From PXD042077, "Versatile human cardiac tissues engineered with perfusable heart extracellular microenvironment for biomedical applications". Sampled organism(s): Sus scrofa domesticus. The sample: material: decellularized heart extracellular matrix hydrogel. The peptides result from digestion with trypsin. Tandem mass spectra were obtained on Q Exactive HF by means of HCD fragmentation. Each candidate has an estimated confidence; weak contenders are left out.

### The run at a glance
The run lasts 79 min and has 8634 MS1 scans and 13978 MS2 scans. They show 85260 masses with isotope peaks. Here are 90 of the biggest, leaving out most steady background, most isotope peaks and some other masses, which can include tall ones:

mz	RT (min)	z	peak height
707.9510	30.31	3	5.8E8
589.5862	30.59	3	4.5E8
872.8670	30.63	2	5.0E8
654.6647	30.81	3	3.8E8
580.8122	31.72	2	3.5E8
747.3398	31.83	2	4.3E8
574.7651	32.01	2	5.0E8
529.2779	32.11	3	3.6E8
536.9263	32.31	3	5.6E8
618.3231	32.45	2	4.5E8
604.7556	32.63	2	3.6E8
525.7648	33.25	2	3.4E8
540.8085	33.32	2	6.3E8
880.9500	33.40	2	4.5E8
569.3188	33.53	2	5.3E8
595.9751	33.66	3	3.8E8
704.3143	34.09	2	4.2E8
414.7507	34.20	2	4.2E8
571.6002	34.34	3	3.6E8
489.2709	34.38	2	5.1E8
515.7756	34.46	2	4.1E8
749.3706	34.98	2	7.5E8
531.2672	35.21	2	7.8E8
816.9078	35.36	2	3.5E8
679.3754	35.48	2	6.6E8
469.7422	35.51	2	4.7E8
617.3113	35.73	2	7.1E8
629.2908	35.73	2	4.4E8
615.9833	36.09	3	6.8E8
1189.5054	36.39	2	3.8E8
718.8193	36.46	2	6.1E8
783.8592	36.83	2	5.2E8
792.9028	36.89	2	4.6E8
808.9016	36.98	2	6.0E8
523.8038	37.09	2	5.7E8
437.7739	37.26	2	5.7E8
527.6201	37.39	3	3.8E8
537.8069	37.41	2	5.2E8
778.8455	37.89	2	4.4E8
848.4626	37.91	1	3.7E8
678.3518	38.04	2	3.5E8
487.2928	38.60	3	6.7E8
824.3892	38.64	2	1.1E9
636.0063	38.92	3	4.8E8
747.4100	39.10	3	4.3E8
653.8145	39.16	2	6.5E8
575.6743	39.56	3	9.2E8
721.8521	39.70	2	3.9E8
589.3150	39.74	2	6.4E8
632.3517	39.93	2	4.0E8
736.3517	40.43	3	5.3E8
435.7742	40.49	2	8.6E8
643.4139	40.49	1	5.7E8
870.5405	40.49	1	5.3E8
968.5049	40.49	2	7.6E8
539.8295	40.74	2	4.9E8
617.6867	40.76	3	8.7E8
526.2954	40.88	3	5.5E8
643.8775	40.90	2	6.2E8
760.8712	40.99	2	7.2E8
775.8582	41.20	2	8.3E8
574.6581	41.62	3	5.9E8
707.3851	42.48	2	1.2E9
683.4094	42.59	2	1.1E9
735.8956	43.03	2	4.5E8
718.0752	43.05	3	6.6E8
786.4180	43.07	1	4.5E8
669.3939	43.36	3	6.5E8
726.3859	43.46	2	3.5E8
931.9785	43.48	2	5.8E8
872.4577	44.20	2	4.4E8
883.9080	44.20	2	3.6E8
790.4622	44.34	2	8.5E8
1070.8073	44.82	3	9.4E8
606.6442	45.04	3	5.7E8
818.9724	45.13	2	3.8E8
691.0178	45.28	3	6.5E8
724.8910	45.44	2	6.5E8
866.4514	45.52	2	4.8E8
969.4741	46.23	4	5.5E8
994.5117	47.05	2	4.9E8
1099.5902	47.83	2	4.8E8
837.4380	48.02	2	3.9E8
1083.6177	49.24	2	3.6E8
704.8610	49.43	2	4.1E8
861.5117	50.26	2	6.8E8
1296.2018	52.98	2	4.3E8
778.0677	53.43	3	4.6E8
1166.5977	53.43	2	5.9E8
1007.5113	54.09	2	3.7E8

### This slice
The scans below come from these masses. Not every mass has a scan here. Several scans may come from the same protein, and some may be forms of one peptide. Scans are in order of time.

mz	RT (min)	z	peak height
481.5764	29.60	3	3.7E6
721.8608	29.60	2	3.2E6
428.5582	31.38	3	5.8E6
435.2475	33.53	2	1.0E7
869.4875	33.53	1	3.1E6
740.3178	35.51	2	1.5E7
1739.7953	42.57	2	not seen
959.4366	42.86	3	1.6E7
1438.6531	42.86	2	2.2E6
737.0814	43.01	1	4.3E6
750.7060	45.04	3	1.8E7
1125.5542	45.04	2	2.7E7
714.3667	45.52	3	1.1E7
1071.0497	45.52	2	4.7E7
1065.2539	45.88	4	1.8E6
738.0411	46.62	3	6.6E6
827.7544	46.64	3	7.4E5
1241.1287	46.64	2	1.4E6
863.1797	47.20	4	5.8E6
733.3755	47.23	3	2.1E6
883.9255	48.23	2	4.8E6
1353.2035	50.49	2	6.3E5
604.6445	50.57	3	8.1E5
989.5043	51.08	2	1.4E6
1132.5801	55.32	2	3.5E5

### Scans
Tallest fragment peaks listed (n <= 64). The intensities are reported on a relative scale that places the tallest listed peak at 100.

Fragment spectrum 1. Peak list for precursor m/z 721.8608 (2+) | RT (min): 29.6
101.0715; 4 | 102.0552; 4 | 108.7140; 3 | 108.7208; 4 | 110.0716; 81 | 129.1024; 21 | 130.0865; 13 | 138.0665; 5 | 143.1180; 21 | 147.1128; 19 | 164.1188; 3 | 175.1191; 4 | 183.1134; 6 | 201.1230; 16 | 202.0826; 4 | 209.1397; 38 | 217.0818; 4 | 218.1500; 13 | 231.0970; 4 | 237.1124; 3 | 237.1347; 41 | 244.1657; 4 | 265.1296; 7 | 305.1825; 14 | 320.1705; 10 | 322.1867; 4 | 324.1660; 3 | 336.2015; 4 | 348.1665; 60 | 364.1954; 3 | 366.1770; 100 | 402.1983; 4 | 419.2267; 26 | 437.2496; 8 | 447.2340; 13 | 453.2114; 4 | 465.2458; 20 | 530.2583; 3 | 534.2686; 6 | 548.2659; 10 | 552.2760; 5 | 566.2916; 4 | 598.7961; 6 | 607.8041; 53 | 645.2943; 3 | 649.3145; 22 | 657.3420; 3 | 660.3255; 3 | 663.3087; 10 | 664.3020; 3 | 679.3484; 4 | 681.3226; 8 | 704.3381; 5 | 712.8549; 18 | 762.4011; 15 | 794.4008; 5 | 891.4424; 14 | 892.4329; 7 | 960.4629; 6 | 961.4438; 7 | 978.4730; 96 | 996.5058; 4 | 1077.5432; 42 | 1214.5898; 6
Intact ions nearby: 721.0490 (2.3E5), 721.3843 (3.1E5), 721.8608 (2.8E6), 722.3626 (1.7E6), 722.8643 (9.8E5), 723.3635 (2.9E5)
Matched peaks:
102.0552	a1
110.0716	H immonium
129.1024	y1-H2O
130.0865	y1-NH3
147.1128	y1
201.1230	a2
202.0826	int NS
209.1397	int VH-CO
217.0818	int SE
218.1500	y2
231.0970	int TE
237.1347	int VH
305.1825	y3
324.1660	int HVS
336.2015	int VHV
348.1665	b3-H2O
366.1770	b3
402.1983	y4-NH3
419.2267	y4
437.2496	a4
447.2340	b4-H2O
453.2114	int HVSE
465.2458	b4
530.2583	y5-H2O
534.2686	b5-H2O
548.2659	y5
552.2760	b5
598.7961	y11-H2O++
607.8041	y11++
649.3145	y6
657.3420	y12++
663.3087	b6-H2O
681.3226	b6
712.8549	parent-H2O++
762.4011	y7
794.4008	b7
891.4424	y8
960.4629	y9-H2O
961.4438	y9-NH3
978.4730	y9
1077.5432	y10
1214.5898	y11
Candidates, best first:
1. EVHVSEITENSAK (confidence 0.99)
Protein: Collagen alpha-3(VI) chain (COL6A3, A0A8D0XST9)

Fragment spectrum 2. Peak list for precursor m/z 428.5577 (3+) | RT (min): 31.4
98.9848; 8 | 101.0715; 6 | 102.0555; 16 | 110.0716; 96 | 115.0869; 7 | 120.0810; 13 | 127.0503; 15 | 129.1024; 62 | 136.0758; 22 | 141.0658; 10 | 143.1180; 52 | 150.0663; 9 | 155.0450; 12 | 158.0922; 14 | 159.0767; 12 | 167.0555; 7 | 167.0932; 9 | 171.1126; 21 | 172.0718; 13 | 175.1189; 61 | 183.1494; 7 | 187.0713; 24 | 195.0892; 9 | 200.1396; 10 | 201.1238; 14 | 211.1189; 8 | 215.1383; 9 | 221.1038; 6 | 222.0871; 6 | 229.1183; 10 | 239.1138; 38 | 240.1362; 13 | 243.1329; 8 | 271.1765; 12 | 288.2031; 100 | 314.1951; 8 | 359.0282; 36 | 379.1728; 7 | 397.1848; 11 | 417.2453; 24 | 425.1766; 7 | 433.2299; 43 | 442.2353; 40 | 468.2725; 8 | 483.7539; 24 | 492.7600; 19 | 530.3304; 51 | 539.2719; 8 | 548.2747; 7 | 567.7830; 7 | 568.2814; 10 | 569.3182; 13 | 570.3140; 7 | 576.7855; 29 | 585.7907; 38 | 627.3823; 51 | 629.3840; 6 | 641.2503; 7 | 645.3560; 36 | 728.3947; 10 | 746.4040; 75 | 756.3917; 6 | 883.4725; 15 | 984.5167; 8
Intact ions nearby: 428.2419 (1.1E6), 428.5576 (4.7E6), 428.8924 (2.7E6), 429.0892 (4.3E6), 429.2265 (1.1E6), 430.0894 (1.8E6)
Matched peaks:
102.0555	E immonium
110.0716	H immonium
143.1180	a2
158.0922	y1-NH3
159.0767	int GE-CO
171.1126	b2
175.1189	y1
187.0713	int GE
201.1238	int DI-CO
211.1189	int TH-CO
215.1383	int IE-CO
221.1038	int TH-H2O
229.1183	int DI
239.1138	int TH
243.1329	int IE
271.1765	y2-NH3
288.2031	y2
417.2453	y3
425.1766	int GETH
433.2299	y7-H2O++
442.2353	y7++
483.7539	y8-H2O++
492.7600	y8++
530.3304	y4
548.2747	y9-H2O++
576.7855	y10-H2O++
585.7907	y10++
645.3560	y5
728.3947	y6-H2O
746.4040	y6
984.5167	y8
Candidates, best first:
1. IGETHTDIELR (confidence 0.99)
Protein: Collagen alpha-1(XIV) chain (A0A480LFD9)

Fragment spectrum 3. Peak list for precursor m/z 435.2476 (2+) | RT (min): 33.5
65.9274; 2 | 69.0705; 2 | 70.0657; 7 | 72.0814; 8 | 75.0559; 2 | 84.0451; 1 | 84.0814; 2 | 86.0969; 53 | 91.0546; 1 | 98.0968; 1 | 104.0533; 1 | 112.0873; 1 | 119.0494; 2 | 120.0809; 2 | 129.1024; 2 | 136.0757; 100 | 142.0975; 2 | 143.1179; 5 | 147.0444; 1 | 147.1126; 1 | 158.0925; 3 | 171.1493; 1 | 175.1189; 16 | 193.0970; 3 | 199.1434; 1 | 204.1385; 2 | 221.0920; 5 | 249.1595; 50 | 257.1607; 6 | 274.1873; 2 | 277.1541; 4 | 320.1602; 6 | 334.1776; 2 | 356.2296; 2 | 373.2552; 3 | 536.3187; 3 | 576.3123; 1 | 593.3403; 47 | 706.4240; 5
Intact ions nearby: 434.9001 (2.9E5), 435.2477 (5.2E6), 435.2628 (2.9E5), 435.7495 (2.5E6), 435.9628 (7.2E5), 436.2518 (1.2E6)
Matched peaks:
72.0814	V immonium
86.0969	L/I immonium
112.0873	R-NH3 immonium
136.0757	Y immonium
158.0925	y1-NH3
171.1493	int VV-CO
175.1189	y1
193.0970	int GY-CO
199.1434	int VV
221.0920	int GY
249.1595	a2
257.1607	y2-NH3
274.1873	y2
277.1541	b2
320.1602	int GYV
334.1776	b3
356.2296	y3-NH3
373.2552	y3
536.3187	y4
576.3123	y5-NH3
593.3403	y5
706.4240	y6
Candidates, best first:
1. YIGYVVR (confidence 0.99)
Protein: Collagen alpha-3(VI) chain (COL6A3, A0A8D0XST9)

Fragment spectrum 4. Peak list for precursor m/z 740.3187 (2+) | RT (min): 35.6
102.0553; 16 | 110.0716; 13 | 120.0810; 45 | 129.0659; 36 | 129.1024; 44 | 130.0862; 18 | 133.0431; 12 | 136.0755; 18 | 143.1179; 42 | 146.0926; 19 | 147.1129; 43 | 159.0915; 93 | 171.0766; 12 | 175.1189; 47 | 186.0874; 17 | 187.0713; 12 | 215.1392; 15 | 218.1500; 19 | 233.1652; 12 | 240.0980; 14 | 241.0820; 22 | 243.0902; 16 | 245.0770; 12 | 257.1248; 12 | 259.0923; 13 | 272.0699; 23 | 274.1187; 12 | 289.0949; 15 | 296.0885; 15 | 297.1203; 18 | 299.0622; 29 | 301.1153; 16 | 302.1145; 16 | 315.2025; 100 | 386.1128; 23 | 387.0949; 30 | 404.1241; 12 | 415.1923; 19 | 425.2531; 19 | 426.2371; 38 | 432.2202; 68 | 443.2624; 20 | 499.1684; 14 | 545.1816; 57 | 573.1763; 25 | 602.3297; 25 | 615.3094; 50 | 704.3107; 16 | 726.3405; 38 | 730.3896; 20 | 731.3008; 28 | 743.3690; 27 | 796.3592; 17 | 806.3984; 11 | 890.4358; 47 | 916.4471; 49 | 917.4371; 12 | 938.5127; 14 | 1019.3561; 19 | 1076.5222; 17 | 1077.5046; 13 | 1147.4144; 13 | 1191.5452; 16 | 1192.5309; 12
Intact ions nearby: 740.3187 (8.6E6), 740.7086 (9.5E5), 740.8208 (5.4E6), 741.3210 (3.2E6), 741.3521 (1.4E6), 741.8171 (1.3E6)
Matched peaks:
120.0810	F immonium
129.1024	y1-H2O
130.0862	y1-NH3
133.0431	C(cam) immonium
147.1129	y1
159.0915	W immonium
186.0874	int QG
218.1500	y2
272.0699	b2-NH3
274.1187	int DW-CO
289.0949	b2
301.1153	int QGD
302.1145	int DW
315.2025	y3
386.1128	b3-H2O
387.0949	b3-NH3
404.1241	b3
425.2531	y4-H2O
426.2371	y4-NH3
443.2624	y4
573.1763	b4-NH3
615.3094	y6
726.3405	y7-NH3
743.3690	y7
890.4358	y8
1076.5222	y9
1191.5452	y10
Candidates, best first:
1. QC[Carbamidomethyl]DWFQGDQPAK (confidence 0.99)
Protein: Collagen alpha-3(VI) chain (COL6A3, A0A8D0XST9)

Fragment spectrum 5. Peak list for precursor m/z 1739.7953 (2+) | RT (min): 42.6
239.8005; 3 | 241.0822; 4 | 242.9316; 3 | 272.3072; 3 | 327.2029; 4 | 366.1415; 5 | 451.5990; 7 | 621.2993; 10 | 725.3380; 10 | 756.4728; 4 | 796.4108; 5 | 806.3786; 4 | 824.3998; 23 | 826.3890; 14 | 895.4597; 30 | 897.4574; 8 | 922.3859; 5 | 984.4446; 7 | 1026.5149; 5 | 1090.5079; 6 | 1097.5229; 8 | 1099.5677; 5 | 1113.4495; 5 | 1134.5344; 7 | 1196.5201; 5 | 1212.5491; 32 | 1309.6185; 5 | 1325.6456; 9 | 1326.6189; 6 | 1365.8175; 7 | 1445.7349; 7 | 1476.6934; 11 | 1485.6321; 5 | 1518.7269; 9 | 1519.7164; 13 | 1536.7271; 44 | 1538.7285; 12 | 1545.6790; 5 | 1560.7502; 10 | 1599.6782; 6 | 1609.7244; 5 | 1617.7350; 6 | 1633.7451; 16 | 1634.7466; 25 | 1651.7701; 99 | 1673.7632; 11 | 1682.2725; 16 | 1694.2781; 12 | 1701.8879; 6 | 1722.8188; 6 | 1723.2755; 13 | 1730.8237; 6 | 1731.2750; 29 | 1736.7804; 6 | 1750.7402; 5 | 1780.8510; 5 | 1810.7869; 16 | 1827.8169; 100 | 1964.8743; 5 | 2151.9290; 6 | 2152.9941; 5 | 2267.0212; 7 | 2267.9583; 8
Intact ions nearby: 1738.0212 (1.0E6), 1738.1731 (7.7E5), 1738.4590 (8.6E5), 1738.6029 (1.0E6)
Matched peaks:
327.2029	b3
621.2993	y5
725.3380	b6
796.4108	a7
824.3998	b7
826.3890	y14++
984.4446	b8
1090.5079	y9-NH3
1097.5229	b9
1212.5491	b10
1325.6456	b11
1536.7271	y13-H2O
1599.6782	b13
1633.7451	y14-H2O
1634.7466	y14-NH3
1651.7701	y14
1673.7632	y28-H2O++
1731.2750	parent-NH3++
1810.7869	b15-NH3
1827.8169	b15
2267.0212	y19
Candidates, best first:
1. NVLTC[Carbamidomethyl]HVC[Carbamidomethyl]LDIC[Carbamidomethyl]NIDPSC[Carbamidomethyl]SLGSWRPSFRD (confidence 0.90)
Protein: Collagen alpha-3(VI) chain (COL6A3, A0A8D0XST9)

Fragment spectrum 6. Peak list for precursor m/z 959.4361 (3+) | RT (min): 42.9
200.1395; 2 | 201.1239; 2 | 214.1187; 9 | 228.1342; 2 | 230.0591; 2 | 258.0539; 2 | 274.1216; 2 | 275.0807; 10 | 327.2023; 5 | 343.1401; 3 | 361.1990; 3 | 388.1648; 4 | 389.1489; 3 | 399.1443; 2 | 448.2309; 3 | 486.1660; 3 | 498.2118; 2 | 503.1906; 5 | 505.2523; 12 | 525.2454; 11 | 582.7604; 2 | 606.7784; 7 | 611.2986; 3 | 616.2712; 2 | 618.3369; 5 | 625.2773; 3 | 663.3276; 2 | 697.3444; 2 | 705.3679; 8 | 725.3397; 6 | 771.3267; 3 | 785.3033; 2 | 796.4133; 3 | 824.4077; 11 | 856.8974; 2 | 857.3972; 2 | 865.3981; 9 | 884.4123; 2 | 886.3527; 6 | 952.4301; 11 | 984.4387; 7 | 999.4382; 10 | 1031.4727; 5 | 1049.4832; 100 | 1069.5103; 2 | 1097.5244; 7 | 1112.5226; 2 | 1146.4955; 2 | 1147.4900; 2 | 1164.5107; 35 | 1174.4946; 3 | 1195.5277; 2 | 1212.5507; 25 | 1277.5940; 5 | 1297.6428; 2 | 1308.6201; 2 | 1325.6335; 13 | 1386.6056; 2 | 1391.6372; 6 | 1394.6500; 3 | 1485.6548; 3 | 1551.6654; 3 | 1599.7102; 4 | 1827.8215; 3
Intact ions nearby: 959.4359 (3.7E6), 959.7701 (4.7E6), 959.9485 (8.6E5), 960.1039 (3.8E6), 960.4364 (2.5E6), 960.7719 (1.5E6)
Against scan 5, the neutral mass is about 602.29 Da lighter. Shared peaks include that scan's b6, b7, b8, b9, b10, b11, b13 and b15. Shifted by that mass, divided by the ion's charge: scan 5's y14 to 1049.4832 (y9 here), y14++ to 525.2454 (y9++ here).
Matched peaks:
200.1395	int NI-CO
201.1239	int SL
214.1187	b2
228.1342	int NI
274.1216	int C[Carbamidomethyl]L
275.0807	int C[Carbamidomethyl]N
327.2023	b3
361.1990	y2
388.1648	int IC[Carbamidomethyl]N
389.1489	int C[Carbamidomethyl]LD
399.1443	int TC[Carbamidomethyl]H
448.2309	y3
498.2118	int TC[Carbamidomethyl]HV
503.1906	int DIC[Carbamidomethyl]N
505.2523	y4
525.2454	y9++
582.7604	y10++
606.7784	b10++
618.3369	y5
697.3444	a6
705.3679	y6
725.3397	b6
796.4133	a7
824.4077	b7
856.8974	b14++
857.3972	b14++ M+1
865.3981	y7
952.4301	y8
984.4387	b8
1031.4727	y9-H2O
1049.4832	y9
1097.5244	b9
1146.4955	y10-H2O
1147.4900	y10-NH3
1164.5107	y10
1195.5277	b10-NH3
1212.5507	b10
1277.5940	y11
1297.6428	a11
1325.6335	b11
1391.6372	y12
1485.6548	b12
1551.6654	y13
1599.7102	b13
1827.8215	b15
Candidates, best first:
1. NVLTC[Carbamidomethyl]HVC[Carbamidomethyl]LDIC[Carbamidomethyl]NIDPSC[Carbamidomethyl]SLGSWR (confidence 0.99)
Protein: Collagen alpha-3(VI) chain (COL6A3, A0A8D0XST9)

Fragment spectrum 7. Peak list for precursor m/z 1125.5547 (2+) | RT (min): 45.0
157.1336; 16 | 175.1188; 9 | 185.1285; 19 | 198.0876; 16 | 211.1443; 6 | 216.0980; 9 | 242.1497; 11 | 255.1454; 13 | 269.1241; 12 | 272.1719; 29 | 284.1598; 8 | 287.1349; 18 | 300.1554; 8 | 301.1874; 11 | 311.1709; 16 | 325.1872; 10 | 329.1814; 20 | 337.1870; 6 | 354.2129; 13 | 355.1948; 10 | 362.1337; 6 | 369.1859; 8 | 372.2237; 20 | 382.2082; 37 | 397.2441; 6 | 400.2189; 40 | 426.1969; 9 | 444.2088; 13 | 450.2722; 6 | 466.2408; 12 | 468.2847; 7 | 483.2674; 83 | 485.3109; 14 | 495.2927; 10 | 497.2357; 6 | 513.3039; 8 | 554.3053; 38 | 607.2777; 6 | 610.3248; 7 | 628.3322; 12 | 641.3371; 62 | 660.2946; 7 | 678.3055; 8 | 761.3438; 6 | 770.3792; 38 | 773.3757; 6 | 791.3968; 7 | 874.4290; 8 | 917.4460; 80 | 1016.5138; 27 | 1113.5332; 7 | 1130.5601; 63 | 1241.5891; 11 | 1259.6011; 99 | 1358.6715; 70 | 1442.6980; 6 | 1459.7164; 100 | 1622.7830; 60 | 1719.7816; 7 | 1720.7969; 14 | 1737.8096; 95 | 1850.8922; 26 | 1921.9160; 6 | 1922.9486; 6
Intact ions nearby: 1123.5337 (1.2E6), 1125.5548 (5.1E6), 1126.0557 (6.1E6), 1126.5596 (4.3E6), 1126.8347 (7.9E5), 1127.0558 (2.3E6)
Matched peaks:
157.1336	a2
175.1188	y1
185.1285	b2
198.0876	int GSA-H2O
216.0980	int GSA
242.1497	b3
255.1454	y2-NH3
272.1719	y2
300.1554	int AID
301.1874	a4
311.1709	b4-H2O
329.1814	b4
369.1859	y3-NH3
372.2237	a5
382.2082	b5-H2O
400.2189	b5
444.2088	int TVEN
466.2408	y4-NH3
483.2674	y4
485.3109	a6
495.2927	b6-H2O
513.3039	b6
554.3053	y5
610.3248	b7-H2O
628.3322	b7
641.3371	y6
770.3792	y7
773.3757	b8-H2O
791.3968	b8
874.4290	b9-H2O
917.4460	y8
1016.5138	y9
1113.5332	y10-NH3
1130.5601	y10
1241.5891	y11-H2O
1259.6011	y11
1358.6715	y12
1442.6980	y13-NH3
1459.7164	y13
1622.7830	y14
1737.8096	y15
1850.8922	y16
1921.9160	y17
Candidates, best first:
1. ALGSAIDYTVENVFESAPNPR (confidence 0.99)
Protein: Collagen alpha-3(VI) chain (COL6A3, A0A8D0XST9)

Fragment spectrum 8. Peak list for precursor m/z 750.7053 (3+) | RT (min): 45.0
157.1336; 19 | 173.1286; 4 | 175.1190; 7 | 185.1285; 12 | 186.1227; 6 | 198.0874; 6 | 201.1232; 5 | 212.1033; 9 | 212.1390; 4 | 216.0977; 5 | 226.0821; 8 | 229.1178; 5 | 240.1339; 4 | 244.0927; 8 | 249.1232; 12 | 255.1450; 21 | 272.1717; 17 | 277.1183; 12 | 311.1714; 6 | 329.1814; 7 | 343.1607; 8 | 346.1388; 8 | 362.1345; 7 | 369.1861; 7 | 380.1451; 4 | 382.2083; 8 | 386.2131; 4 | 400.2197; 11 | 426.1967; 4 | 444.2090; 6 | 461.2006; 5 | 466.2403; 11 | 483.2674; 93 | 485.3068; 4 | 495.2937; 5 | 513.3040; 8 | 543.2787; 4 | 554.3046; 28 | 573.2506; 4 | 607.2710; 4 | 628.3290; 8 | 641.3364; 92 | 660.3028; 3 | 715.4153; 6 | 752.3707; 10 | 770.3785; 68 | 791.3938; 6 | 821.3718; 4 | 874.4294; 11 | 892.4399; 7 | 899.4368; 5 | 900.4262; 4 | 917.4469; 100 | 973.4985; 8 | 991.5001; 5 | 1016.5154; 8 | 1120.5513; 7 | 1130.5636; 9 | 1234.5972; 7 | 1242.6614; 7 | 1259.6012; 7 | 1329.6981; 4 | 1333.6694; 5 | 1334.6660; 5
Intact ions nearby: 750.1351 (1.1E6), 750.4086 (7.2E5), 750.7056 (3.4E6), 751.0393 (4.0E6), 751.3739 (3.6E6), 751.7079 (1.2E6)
Same neutral mass as scan 7, at another charge and at about the same time. Recurring here: scan 7's y4, y5, y6, y7, y8, y9, y10 and y11.
Matched peaks:
157.1336	a2
173.1286	int TV-CO
175.1190	y1
185.1285	b2
198.0874	int GSA-H2O
201.1232	int TV
212.1033	int PN
216.0977	int GSA
226.0821	int EN-H2O
229.1178	int ID
244.0927	int EN
249.1232	int FE-CO
255.1450	y2-NH3
272.1717	y2
277.1183	int FE
311.1714	b4-H2O
329.1814	b4
343.1607	int VEN
362.1345	int DYT-H2O
369.1861	y3-NH3
380.1451	int DYT
382.2083	b5-H2O
386.2131	y3
400.2197	b5
444.2090	int TVEN
466.2403	y4-NH3
483.2674	y4
485.3068	a6
495.2937	b6-H2O
513.3040	b6
554.3046	y5
628.3290	b7
641.3364	y6
752.3707	y7-H2O
770.3785	y7
791.3938	b8
874.4294	b9-H2O
892.4399	b9
899.4368	y8-H2O
900.4262	y8-NH3
917.4469	y8
973.4985	b10-H2O
991.5001	b10
1016.5154	y9
1120.5513	b11
1130.5636	y10
1234.5972	b12
1259.6012	y11
1333.6694	b13
1334.6660	b13 M+1
Candidates, best first:
1. ALGSAIDYTVENVFESAPNPR (confidence 0.99)
Protein: Collagen alpha-3(VI) chain (COL6A3, A0A8D0XST9)

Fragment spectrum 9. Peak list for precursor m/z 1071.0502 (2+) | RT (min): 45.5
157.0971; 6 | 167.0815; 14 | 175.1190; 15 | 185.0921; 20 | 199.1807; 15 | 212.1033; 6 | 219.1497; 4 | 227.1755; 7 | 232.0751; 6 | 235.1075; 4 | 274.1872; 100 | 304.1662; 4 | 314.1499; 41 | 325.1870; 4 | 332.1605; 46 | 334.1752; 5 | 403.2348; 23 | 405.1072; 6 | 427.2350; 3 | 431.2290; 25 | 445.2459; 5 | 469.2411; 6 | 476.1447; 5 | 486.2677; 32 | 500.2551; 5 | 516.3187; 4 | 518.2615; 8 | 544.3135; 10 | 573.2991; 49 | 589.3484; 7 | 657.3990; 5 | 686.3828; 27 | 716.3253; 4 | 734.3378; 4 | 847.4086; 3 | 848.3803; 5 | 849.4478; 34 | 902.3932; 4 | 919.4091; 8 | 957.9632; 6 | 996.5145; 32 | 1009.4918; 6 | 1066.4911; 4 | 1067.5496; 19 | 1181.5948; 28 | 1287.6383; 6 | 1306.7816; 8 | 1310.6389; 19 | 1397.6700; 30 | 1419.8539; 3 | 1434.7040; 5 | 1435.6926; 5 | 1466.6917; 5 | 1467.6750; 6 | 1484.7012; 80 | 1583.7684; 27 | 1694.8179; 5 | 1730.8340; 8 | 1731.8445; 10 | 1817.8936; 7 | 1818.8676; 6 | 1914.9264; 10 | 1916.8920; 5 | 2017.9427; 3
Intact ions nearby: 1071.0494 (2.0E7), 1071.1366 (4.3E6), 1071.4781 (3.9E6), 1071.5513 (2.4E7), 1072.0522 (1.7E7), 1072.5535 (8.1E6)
Matched peaks:
157.0971	int PS-CO
167.0815	int PS-H2O
175.1190	y1
185.0921	int PS
199.1807	a2
227.1755	b2
235.1075	int SF
274.1872	y2
314.1499	int PSF-H2O
332.1605	int PSF
334.1752	int SFV
431.2290	int PSFV
445.2459	int LPSF
469.2411	y4-NH3
486.2677	y4
518.2615	int PSFVS
573.2991	y5
657.3990	b6
686.3828	y6
734.3378	y13-NH3++
849.4478	y7
957.9632	y17++
996.5145	y8
1067.5496	y9
1181.5948	y10
1310.6389	y11
1397.6700	y12
1466.6917	y13-H2O
1467.6750	y13-NH3
1484.7012	y13
1583.7684	y14
1730.8340	y15
1731.8445	y15 M+1
1914.9264	y17
Candidates, best first:
1. LLPSFVSSENAFYLSPDVR (confidence 0.99)
Protein: Collagen alpha-3(VI) chain (COL6A3, A0A8D0XST9)

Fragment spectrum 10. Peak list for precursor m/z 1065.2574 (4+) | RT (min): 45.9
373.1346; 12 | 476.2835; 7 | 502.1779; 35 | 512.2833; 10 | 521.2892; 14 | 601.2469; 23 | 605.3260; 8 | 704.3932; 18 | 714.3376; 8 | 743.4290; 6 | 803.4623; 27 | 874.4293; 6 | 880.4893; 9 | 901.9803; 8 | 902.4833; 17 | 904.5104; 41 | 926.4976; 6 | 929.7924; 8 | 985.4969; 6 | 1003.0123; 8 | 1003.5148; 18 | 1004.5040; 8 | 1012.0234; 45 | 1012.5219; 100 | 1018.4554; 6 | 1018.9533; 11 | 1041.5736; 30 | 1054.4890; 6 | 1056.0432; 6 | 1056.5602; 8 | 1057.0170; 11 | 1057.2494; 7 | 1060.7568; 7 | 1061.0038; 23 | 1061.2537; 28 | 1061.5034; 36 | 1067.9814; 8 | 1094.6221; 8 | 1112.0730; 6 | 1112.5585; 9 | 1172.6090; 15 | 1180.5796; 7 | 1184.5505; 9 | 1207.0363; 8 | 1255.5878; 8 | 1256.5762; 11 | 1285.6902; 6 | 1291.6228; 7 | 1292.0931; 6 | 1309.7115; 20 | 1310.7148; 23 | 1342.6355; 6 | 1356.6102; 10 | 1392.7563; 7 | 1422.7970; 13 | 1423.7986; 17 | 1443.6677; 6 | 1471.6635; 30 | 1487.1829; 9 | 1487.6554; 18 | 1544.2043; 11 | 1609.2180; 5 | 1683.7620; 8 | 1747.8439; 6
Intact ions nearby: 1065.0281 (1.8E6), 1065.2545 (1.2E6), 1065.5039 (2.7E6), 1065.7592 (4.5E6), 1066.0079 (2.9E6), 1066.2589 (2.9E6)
Matched peaks:
373.1346	int ENE
476.2835	y4
512.2833	y9-H2O++
521.2892	y9++
605.3260	y5
704.3932	y6
803.4623	y7
874.4293	y15++
904.5104	y8
929.7924	y24+++
1018.4554	b18++
1018.9533	b18++ M+1
1041.5736	y9
1060.7568	parent-H2O++++
1061.0038	parent-NH3++++
1061.2537	parent-NH3++++ M+1
1061.5034	parent-NH3++++ M+2
1067.9814	b19++
1112.0730	y19++
1172.6090	y10
1180.5796	y20++
1184.5505	b10
1255.5878	b11
1285.6902	y11
1342.6355	b12
1443.6677	a13
1471.6635	b13
1487.1829	b26++
1609.2180	b28++
1683.7620	b15
1747.8439	y15
Candidates, best first:
1. NADENELREIASEPDNTHVYNVAEFDLMHTVVESLTR (confidence 0.90)
Protein: Collagen alpha-1(XIV) chain (A0A480LFD9)

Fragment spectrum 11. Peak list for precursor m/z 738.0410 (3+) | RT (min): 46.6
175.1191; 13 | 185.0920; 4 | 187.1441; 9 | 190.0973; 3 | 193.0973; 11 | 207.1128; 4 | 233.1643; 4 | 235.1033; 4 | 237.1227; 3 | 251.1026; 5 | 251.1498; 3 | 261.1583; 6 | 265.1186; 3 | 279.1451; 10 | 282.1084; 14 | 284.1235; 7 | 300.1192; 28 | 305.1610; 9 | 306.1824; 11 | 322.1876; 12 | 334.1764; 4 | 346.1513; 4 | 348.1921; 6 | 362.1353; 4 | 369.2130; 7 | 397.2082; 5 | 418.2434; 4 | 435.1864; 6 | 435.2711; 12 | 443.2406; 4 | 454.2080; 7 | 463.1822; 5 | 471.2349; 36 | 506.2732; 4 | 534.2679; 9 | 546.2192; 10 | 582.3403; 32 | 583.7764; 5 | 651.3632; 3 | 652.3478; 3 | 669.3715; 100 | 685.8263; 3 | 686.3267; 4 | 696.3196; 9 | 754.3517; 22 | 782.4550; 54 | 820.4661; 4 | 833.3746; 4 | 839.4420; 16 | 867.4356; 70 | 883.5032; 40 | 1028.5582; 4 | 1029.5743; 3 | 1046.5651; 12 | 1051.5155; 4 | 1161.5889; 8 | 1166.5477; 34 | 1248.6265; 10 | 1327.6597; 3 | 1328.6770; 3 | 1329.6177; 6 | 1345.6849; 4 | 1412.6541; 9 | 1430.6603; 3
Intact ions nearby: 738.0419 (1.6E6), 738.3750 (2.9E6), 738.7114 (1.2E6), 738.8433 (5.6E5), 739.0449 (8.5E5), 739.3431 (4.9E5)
Matched peaks:
175.1191	y1
185.0920	int PS
193.0973	a1
233.1643	int FL-CO
237.1227	int YT-CO
251.1498	int LH
261.1583	int FL
265.1186	int YT
282.1084	int PSD-H2O
284.1235	int PEG
300.1192	int PSD
305.1610	y2-NH3
306.1824	a2
322.1876	y2
334.1764	b2
348.1921	int ISF
397.2082	int PEGL
418.2434	y3-NH3
435.2711	y3
443.2406	a3
463.1822	int PSDY
471.2349	b3
582.3403	y4
583.7764	b10++
651.3632	y5-H2O
652.3478	y5-NH3
669.3715	y5
754.3517	b6
782.4550	y6
839.4420	a7
867.4356	b7
883.5032	y7
1028.5582	y8-H2O
1046.5651	y8
1051.5155	b9
1161.5889	y9
1166.5477	b10
1248.6265	y10
1327.6597	y11-H2O
1329.6177	b11
1345.6849	y11
1412.6541	b12-H2O
1430.6603	b12
Candidates, best first:
1. [Carbamidomethyl]-YLHPEGLPSDYTISFLFR (confidence 0.70)
2. none of these (confidence 0.30)
Protein: Collagen alpha-1(XIV) chain (A0A480LFD9), if the peptide is right

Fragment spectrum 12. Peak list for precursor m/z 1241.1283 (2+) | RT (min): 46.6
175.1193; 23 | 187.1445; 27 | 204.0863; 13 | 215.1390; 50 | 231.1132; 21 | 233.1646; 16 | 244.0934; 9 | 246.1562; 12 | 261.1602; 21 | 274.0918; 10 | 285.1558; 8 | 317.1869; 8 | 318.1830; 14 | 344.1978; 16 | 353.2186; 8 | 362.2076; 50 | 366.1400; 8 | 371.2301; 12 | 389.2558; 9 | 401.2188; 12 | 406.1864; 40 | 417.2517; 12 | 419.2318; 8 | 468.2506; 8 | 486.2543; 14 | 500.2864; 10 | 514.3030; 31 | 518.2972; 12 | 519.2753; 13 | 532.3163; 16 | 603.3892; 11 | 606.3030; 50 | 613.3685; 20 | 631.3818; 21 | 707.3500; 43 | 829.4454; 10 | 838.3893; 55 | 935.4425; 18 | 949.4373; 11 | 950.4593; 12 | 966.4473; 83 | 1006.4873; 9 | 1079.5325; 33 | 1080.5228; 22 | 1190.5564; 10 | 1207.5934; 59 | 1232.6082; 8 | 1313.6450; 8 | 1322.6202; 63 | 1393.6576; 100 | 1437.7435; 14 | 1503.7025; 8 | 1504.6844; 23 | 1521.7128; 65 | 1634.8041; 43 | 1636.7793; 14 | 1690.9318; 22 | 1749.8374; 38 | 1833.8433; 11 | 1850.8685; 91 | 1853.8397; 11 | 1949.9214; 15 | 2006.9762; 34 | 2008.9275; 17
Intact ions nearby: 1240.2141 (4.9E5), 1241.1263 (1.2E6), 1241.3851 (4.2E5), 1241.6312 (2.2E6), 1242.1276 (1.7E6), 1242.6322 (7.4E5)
Matched peaks:
175.1193	y1
187.1445	a2
215.1390	b2
233.1646	int LF-CO
244.0934	int DQ
246.1562	y2
261.1602	int LF
318.1830	int FLG
344.1978	b3-H2O
362.2076	b3
371.2301	int LGVT
406.1864	y3
417.2517	int FLGV
514.3030	b5-H2O
519.2753	y4
532.3163	b5
603.3892	a6
606.3030	y5
613.3685	b6-H2O
631.3818	b6
707.3500	y6
829.4454	b8-H2O
838.3893	y7
966.4473	y8
1079.5325	y9
1190.5564	y10-NH3
1207.5934	y10
1232.6082	parent-NH3++
1322.6202	y11
1393.6576	y12
1503.7025	y13-H2O
1504.6844	y13-NH3
1521.7128	y13
1634.8041	y14
1749.8374	y15
1833.8433	y16-NH3
1850.8685	y16
2006.9762	y18
Candidates, best first:
1. TLFLGVTDLQADQIQMTSLC[Carbamidomethyl]AR (confidence 0.99)
Protein: Collagen alpha-1(XIV) chain (A0A480LFD9)

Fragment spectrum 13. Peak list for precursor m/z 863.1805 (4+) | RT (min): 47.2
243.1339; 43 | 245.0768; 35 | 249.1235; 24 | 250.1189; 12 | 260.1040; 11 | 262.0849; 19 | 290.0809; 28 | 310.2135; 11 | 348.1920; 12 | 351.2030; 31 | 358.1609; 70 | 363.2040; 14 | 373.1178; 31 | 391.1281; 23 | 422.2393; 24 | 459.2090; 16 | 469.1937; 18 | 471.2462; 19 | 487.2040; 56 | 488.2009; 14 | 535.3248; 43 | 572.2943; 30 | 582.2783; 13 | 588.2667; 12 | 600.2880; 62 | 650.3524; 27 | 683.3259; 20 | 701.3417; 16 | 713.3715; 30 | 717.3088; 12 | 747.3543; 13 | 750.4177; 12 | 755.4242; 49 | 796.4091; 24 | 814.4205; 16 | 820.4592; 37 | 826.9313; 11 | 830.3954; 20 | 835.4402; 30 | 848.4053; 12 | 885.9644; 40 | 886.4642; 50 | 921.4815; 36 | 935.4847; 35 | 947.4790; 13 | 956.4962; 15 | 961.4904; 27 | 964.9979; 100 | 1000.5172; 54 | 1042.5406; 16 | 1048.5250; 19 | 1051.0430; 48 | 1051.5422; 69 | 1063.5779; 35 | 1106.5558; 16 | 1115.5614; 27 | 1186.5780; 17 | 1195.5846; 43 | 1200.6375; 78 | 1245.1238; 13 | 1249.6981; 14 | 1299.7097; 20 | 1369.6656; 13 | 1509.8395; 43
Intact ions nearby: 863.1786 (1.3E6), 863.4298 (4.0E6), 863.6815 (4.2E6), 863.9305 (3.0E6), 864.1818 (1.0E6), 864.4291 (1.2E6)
Matched peaks:
243.1339	b2
245.0768	int ED
249.1235	int TF
260.1040	int VC[Carbamidomethyl]
262.0849	int TC[Carbamidomethyl]
290.0809	int C[Carbamidomethyl]E
310.2135	int PLV
348.1920	int TFV
351.2030	y3
358.1609	b3
373.1178	int C[Carbamidomethyl]ET-H2O
391.1281	int C[Carbamidomethyl]ET
422.2393	y4
459.2090	a4
469.1937	b4-H2O
471.2462	int DELI
487.2040	b4
535.3248	y5
572.2943	a5
582.2783	b5-H2O
600.2880	b5
650.3524	y6
713.3715	b6
755.4242	y14++
796.4091	b7-H2O
814.4205	b7
820.4592	y8
826.9313	y15-NH3++
835.4402	y15++
885.9644	y16++
886.4642	y16++ M+1
921.4815	y17++
935.4847	y9
961.4904	b8
964.9979	y18++
1000.5172	y19++
1042.5406	b9-H2O
1051.0430	y20++
1051.5422	y20++ M+1
1063.5779	y10
1106.5558	y21-H2O++
1115.5614	y21++
1186.5780	y22-H2O++
1195.5846	y22++
1200.6375	y11
1299.7097	y12
1509.8395	y14
Candidates, best first:
1. IEDELITFVC[Carbamidomethyl]ETASATC[Carbamidomethyl]PLVHKDGIDLAGFK (confidence 0.99)
Protein: Collagen alpha-1(XIV) chain (A0A480LFD9)

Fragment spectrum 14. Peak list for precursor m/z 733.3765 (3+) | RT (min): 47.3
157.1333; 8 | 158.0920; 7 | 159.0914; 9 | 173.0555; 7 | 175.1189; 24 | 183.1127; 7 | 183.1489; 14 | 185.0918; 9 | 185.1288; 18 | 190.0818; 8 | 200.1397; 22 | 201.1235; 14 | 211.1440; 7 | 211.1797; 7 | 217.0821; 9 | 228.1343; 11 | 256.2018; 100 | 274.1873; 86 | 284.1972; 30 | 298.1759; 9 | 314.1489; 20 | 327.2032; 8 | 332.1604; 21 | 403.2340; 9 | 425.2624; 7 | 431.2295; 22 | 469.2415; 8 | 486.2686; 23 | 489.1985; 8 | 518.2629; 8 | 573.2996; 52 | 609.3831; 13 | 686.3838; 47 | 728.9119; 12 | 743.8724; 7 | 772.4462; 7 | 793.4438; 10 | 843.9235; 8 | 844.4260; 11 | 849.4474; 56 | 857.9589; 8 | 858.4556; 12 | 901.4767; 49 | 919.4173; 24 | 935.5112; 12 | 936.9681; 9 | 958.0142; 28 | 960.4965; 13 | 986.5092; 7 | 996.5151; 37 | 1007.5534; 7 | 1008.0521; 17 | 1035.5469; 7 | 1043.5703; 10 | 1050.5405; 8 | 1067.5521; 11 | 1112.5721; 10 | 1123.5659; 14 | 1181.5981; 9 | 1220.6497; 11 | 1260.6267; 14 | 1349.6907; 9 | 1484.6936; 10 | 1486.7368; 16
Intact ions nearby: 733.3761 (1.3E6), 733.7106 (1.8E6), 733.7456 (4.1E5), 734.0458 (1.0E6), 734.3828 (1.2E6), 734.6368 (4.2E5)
Against scan 9, this peptide measures about 57.02 Da heavier. Shared peaks include that scan's y4, y5, y6, y7, y8, y9, y10 and y13. Moved by the same mass: scan 9's b2 to 284.1972.
Matched peaks:
158.0920	y1-NH3
175.1189	y1
183.1127	int LS-H2O
183.1489	int LP-CO
185.0918	int PS
201.1235	int LS
211.1440	int LP
217.0821	int SE
256.2018	a2
274.1873	y2
284.1972	b2
298.1759	int LPS
314.1489	int PSF-H2O
332.1604	int PSF
431.2295	int PSFV
469.2415	y4-NH3
486.2686	y4
518.2629	int PSFVS
573.2996	y5
686.3838	y6
849.4474	y7
996.5151	y8
1067.5521	y9
1181.5981	y10
1484.6936	y13
Candidates, best first:
1. [Carbamidomethyl]-LLPSFVSSENAFYLSPDVR (confidence 0.65)
2. none of these (confidence 0.35)
Protein: Collagen alpha-3(VI) chain (COL6A3, A0A8D0XST9), if the peptide is right

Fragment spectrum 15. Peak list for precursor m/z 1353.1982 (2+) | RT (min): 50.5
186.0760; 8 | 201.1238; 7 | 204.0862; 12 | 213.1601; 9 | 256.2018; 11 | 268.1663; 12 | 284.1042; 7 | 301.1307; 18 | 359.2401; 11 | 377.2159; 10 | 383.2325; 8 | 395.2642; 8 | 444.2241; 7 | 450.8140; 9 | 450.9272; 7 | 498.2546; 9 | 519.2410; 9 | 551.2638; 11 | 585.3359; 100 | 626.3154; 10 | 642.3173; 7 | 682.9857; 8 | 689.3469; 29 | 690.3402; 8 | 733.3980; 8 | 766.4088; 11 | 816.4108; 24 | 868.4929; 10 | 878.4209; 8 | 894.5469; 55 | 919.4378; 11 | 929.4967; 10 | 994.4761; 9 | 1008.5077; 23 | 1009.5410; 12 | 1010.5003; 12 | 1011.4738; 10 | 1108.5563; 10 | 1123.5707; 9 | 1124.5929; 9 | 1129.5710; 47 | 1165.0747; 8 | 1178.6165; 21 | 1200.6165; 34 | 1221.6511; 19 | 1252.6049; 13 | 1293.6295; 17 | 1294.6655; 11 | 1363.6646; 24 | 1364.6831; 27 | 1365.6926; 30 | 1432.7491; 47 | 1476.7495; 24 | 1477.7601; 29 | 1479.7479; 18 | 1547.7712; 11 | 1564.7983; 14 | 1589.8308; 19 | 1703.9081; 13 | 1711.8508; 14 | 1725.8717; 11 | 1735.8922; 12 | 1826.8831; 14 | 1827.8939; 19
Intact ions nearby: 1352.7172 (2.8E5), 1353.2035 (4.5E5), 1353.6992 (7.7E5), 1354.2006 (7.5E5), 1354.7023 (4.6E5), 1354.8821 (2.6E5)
Matched peaks:
268.1663	int PVA
284.1042	b2-NH3
301.1307	b2
498.2546	int PLTEG
519.2410	y5
551.2638	b5-NH3
689.3469	y7
919.4378	y9
1129.5710	y11
1200.6165	y12
1363.6646	y13
1476.7495	y14
1477.7601	y14 M+1
1589.8308	y15
Candidates, best first:
1. WNPVAGASGYLILYAPLTEGLAGDEK (confidence 0.90)
Protein: Collagen alpha-1(XIV) chain (A0A480LFD9)

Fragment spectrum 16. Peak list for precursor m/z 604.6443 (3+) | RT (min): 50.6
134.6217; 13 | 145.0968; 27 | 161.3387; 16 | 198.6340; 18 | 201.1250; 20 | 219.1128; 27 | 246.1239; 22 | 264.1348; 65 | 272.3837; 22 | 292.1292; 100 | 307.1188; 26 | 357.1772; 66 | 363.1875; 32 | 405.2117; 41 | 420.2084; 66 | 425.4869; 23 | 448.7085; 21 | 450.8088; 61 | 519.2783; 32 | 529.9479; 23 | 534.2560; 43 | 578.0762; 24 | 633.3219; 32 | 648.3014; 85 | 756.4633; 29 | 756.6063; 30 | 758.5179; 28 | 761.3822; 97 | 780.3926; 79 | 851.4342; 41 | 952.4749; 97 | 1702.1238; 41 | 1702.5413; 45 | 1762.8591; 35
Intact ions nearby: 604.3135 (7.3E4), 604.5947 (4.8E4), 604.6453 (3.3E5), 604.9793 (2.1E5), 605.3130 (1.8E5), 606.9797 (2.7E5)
Matched peaks:
201.1250	int VT
219.1128	int AF
264.1348	a2
292.1292	b2
357.1772	int LEN
363.1875	y3
405.2117	b3
420.2084	y4
519.2783	y5
534.2560	b4
633.3219	y6
648.3014	b5
761.3822	b6
780.3926	y7
851.4342	y8
952.4749	y9
Candidates, best first:
1. [Carbamidomethyl]-SFLENLVTAFNVGSEK (confidence 0.75)
2. none of these (confidence 0.25)
Protein: Collagen alpha-1(XIV) chain (A0A480LFD9), if the peptide is right

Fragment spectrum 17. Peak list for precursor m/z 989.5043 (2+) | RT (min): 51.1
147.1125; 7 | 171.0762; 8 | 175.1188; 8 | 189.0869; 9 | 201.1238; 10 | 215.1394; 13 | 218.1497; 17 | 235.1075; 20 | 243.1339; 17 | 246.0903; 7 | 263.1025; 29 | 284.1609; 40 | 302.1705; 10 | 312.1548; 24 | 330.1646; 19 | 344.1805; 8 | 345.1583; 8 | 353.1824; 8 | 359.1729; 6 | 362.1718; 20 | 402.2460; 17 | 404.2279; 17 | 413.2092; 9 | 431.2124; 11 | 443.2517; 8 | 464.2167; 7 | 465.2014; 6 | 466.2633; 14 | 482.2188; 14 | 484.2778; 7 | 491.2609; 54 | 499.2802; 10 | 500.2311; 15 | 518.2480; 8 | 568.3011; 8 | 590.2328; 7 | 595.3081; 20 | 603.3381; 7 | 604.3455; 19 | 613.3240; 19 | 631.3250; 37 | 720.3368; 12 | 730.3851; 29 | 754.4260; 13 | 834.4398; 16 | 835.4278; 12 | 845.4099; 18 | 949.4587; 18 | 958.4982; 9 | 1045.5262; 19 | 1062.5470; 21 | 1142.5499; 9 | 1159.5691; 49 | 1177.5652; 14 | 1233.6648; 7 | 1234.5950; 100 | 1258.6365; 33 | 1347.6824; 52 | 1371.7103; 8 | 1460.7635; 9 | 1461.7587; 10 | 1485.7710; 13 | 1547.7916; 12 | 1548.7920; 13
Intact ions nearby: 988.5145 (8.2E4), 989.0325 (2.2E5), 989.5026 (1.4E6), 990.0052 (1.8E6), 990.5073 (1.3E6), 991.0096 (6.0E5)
Matched peaks:
147.1125	y1
171.0762	b2-H2O
189.0869	b2
201.1238	y2-NH3
215.1394	int TL
218.1497	y2
243.1339	int LE
284.1609	b3-H2O
302.1705	b3
312.1548	int LES-H2O
330.1646	int LES
344.1805	int TLE
345.1583	int SWA
404.2279	y3
431.2124	b4
443.2517	int LESL
491.2609	y4
500.2311	b5-H2O
518.2480	b5
603.3381	a6
604.3455	y5
613.3240	b6-H2O
631.3250	b6
834.4398	y7
949.4587	y8
1045.5262	y9-NH3
1062.5470	y9
1159.5691	y10-H2O
1177.5652	y10
1234.5950	y11
1347.6824	y12
1460.7635	y13
1461.7587	y13 M+1
1547.7916	y14
1548.7920	y14 M+1
Candidates, best first:
1. STLESLLGDLDTEISWAK (confidence 0.99)
Protein: Utrophin (A0A4X1VQ13)

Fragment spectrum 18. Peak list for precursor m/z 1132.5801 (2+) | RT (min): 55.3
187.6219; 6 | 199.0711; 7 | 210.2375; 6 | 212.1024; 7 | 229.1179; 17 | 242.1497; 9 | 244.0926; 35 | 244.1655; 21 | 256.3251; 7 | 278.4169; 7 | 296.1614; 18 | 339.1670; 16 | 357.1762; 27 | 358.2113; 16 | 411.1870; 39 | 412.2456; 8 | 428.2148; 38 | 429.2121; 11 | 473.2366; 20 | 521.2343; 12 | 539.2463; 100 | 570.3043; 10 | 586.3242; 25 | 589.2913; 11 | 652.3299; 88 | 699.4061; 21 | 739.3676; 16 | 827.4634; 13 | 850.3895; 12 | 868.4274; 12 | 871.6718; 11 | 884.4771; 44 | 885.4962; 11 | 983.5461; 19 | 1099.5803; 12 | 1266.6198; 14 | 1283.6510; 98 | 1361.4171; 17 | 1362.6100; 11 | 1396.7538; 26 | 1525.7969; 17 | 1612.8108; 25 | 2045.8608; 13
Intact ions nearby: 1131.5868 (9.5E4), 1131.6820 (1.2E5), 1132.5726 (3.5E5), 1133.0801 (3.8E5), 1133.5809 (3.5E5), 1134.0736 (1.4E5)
Matched peaks:
212.1024	int NP
229.1179	int LD
242.1497	int QL
244.0926	int DQ
244.1655	y2
296.1614	b3
357.1762	int LDQ
358.2113	y3
411.1870	b4
428.2148	int ALDQ
473.2366	y4
521.2343	b5-H2O
539.2463	b5
586.3242	y5
652.3299	b6
699.4061	y6
739.3676	b7
827.4634	y7
850.3895	b8-H2O
884.4771	y8
983.5461	y9
1266.6198	y12-NH3
1283.6510	y12
1396.7538	y13
1525.7969	y14
1612.8108	y15
Candidates, best first:
1. [Gln->pyro-Glu]-QALDQLSEIGQDVGQLLDNPK (confidence 0.99)
Protein: Utrophin (A0A4X1VQ13)

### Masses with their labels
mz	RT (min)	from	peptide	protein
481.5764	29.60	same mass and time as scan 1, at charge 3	EVHVSEITENSAK	COL6A3
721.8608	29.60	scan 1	EVHVSEITENSAK	COL6A3
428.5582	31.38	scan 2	IGETHTDIELR	Collagen alpha-1(XIV) chain (A0A480LFD9)
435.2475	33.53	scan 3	YIGYVVR	COL6A3
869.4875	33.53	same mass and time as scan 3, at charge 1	YIGYVVR	COL6A3
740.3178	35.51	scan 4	QC[Carbamidomethyl]DWFQGDQPAK	COL6A3
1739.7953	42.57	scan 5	NVLTC[Carbamidomethyl]HVC[Carbamidomethyl]LDIC[Carbamidomethyl]NIDPSC[Carbamidomethyl]SLGSWRPSFRD	COL6A3
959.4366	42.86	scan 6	NVLTC[Carbamidomethyl]HVC[Carbamidomethyl]LDIC[Carbamidomethyl]NIDPSC[Carbamidomethyl]SLGSWR	COL6A3
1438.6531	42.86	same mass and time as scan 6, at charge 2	NVLTC[Carbamidomethyl]HVC[Carbamidomethyl]LDIC[Carbamidomethyl]NIDPSC[Carbamidomethyl]SLGSWR	COL6A3
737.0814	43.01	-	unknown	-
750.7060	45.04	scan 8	ALGSAIDYTVENVFESAPNPR	COL6A3
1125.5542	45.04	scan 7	ALGSAIDYTVENVFESAPNPR	COL6A3
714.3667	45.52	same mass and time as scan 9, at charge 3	LLPSFVSSENAFYLSPDVR	COL6A3
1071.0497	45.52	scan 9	LLPSFVSSENAFYLSPDVR	COL6A3
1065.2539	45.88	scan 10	NADENELREIASEPDNTHVYNVAEFDLMHTVVESLTR	Collagen alpha-1(XIV) chain (A0A480LFD9)
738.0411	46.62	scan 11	[Carbamidomethyl]-YLHPEGLPSDYTISFLFR (uncertain)	Collagen alpha-1(XIV) chain (A0A480LFD9), if the peptide is right
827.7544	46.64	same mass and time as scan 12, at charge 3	TLFLGVTDLQADQIQMTSLC[Carbamidomethyl]AR	Collagen alpha-1(XIV) chain (A0A480LFD9)
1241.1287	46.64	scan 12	TLFLGVTDLQADQIQMTSLC[Carbamidomethyl]AR	Collagen alpha-1(XIV) chain (A0A480LFD9)
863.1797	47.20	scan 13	IEDELITFVC[Carbamidomethyl]ETASATC[Carbamidomethyl]PLVHKDGIDLAGFK	Collagen alpha-1(XIV) chain (A0A480LFD9)
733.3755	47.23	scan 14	[Carbamidomethyl]-LLPSFVSSENAFYLSPDVR (uncertain)	COL6A3, if the peptide is right
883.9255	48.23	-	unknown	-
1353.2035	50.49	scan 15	WNPVAGASGYLILYAPLTEGLAGDEK	Collagen alpha-1(XIV) chain (A0A480LFD9)
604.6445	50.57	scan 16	[Carbamidomethyl]-SFLENLVTAFNVGSEK (uncertain)	Collagen alpha-1(XIV) chain (A0A480LFD9), if the peptide is right
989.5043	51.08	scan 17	STLESLLGDLDTEISWAK	Utrophin (A0A4X1VQ13)
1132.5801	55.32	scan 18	[Gln->pyro-Glu]-QALDQLSEIGQDVGQLLDNPK	Utrophin (A0A4X1VQ13)

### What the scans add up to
- Scans 1, 3, 4, 5, 6, 7, 8 and 9: 7 peptides of Collagen alpha-3(VI) chain (COL6A3, A0A8D0XST9). These scans cover residues 2579-2607, 2640-2646, 2713-2733, 2814-2832, 2834-2845 and 3008-3020 of its 3191 residues. Scan 14 may belong here too.
- Scans 2, 10, 12, 13 and 15: 5 peptides of Collagen alpha-1(XIV) chain (A0A480LFD9). These scans cover residues 315-351, 482-507, 511-521, 936-957 and 1220-1250 of its 1799 residues. Scans 11 and 16 may belong here too.
- Scans 17 and 18: 2 peptides of Utrophin (A0A4X1VQ13). These scans cover residues 585-605 and 1571-1588 of its 3451 residues.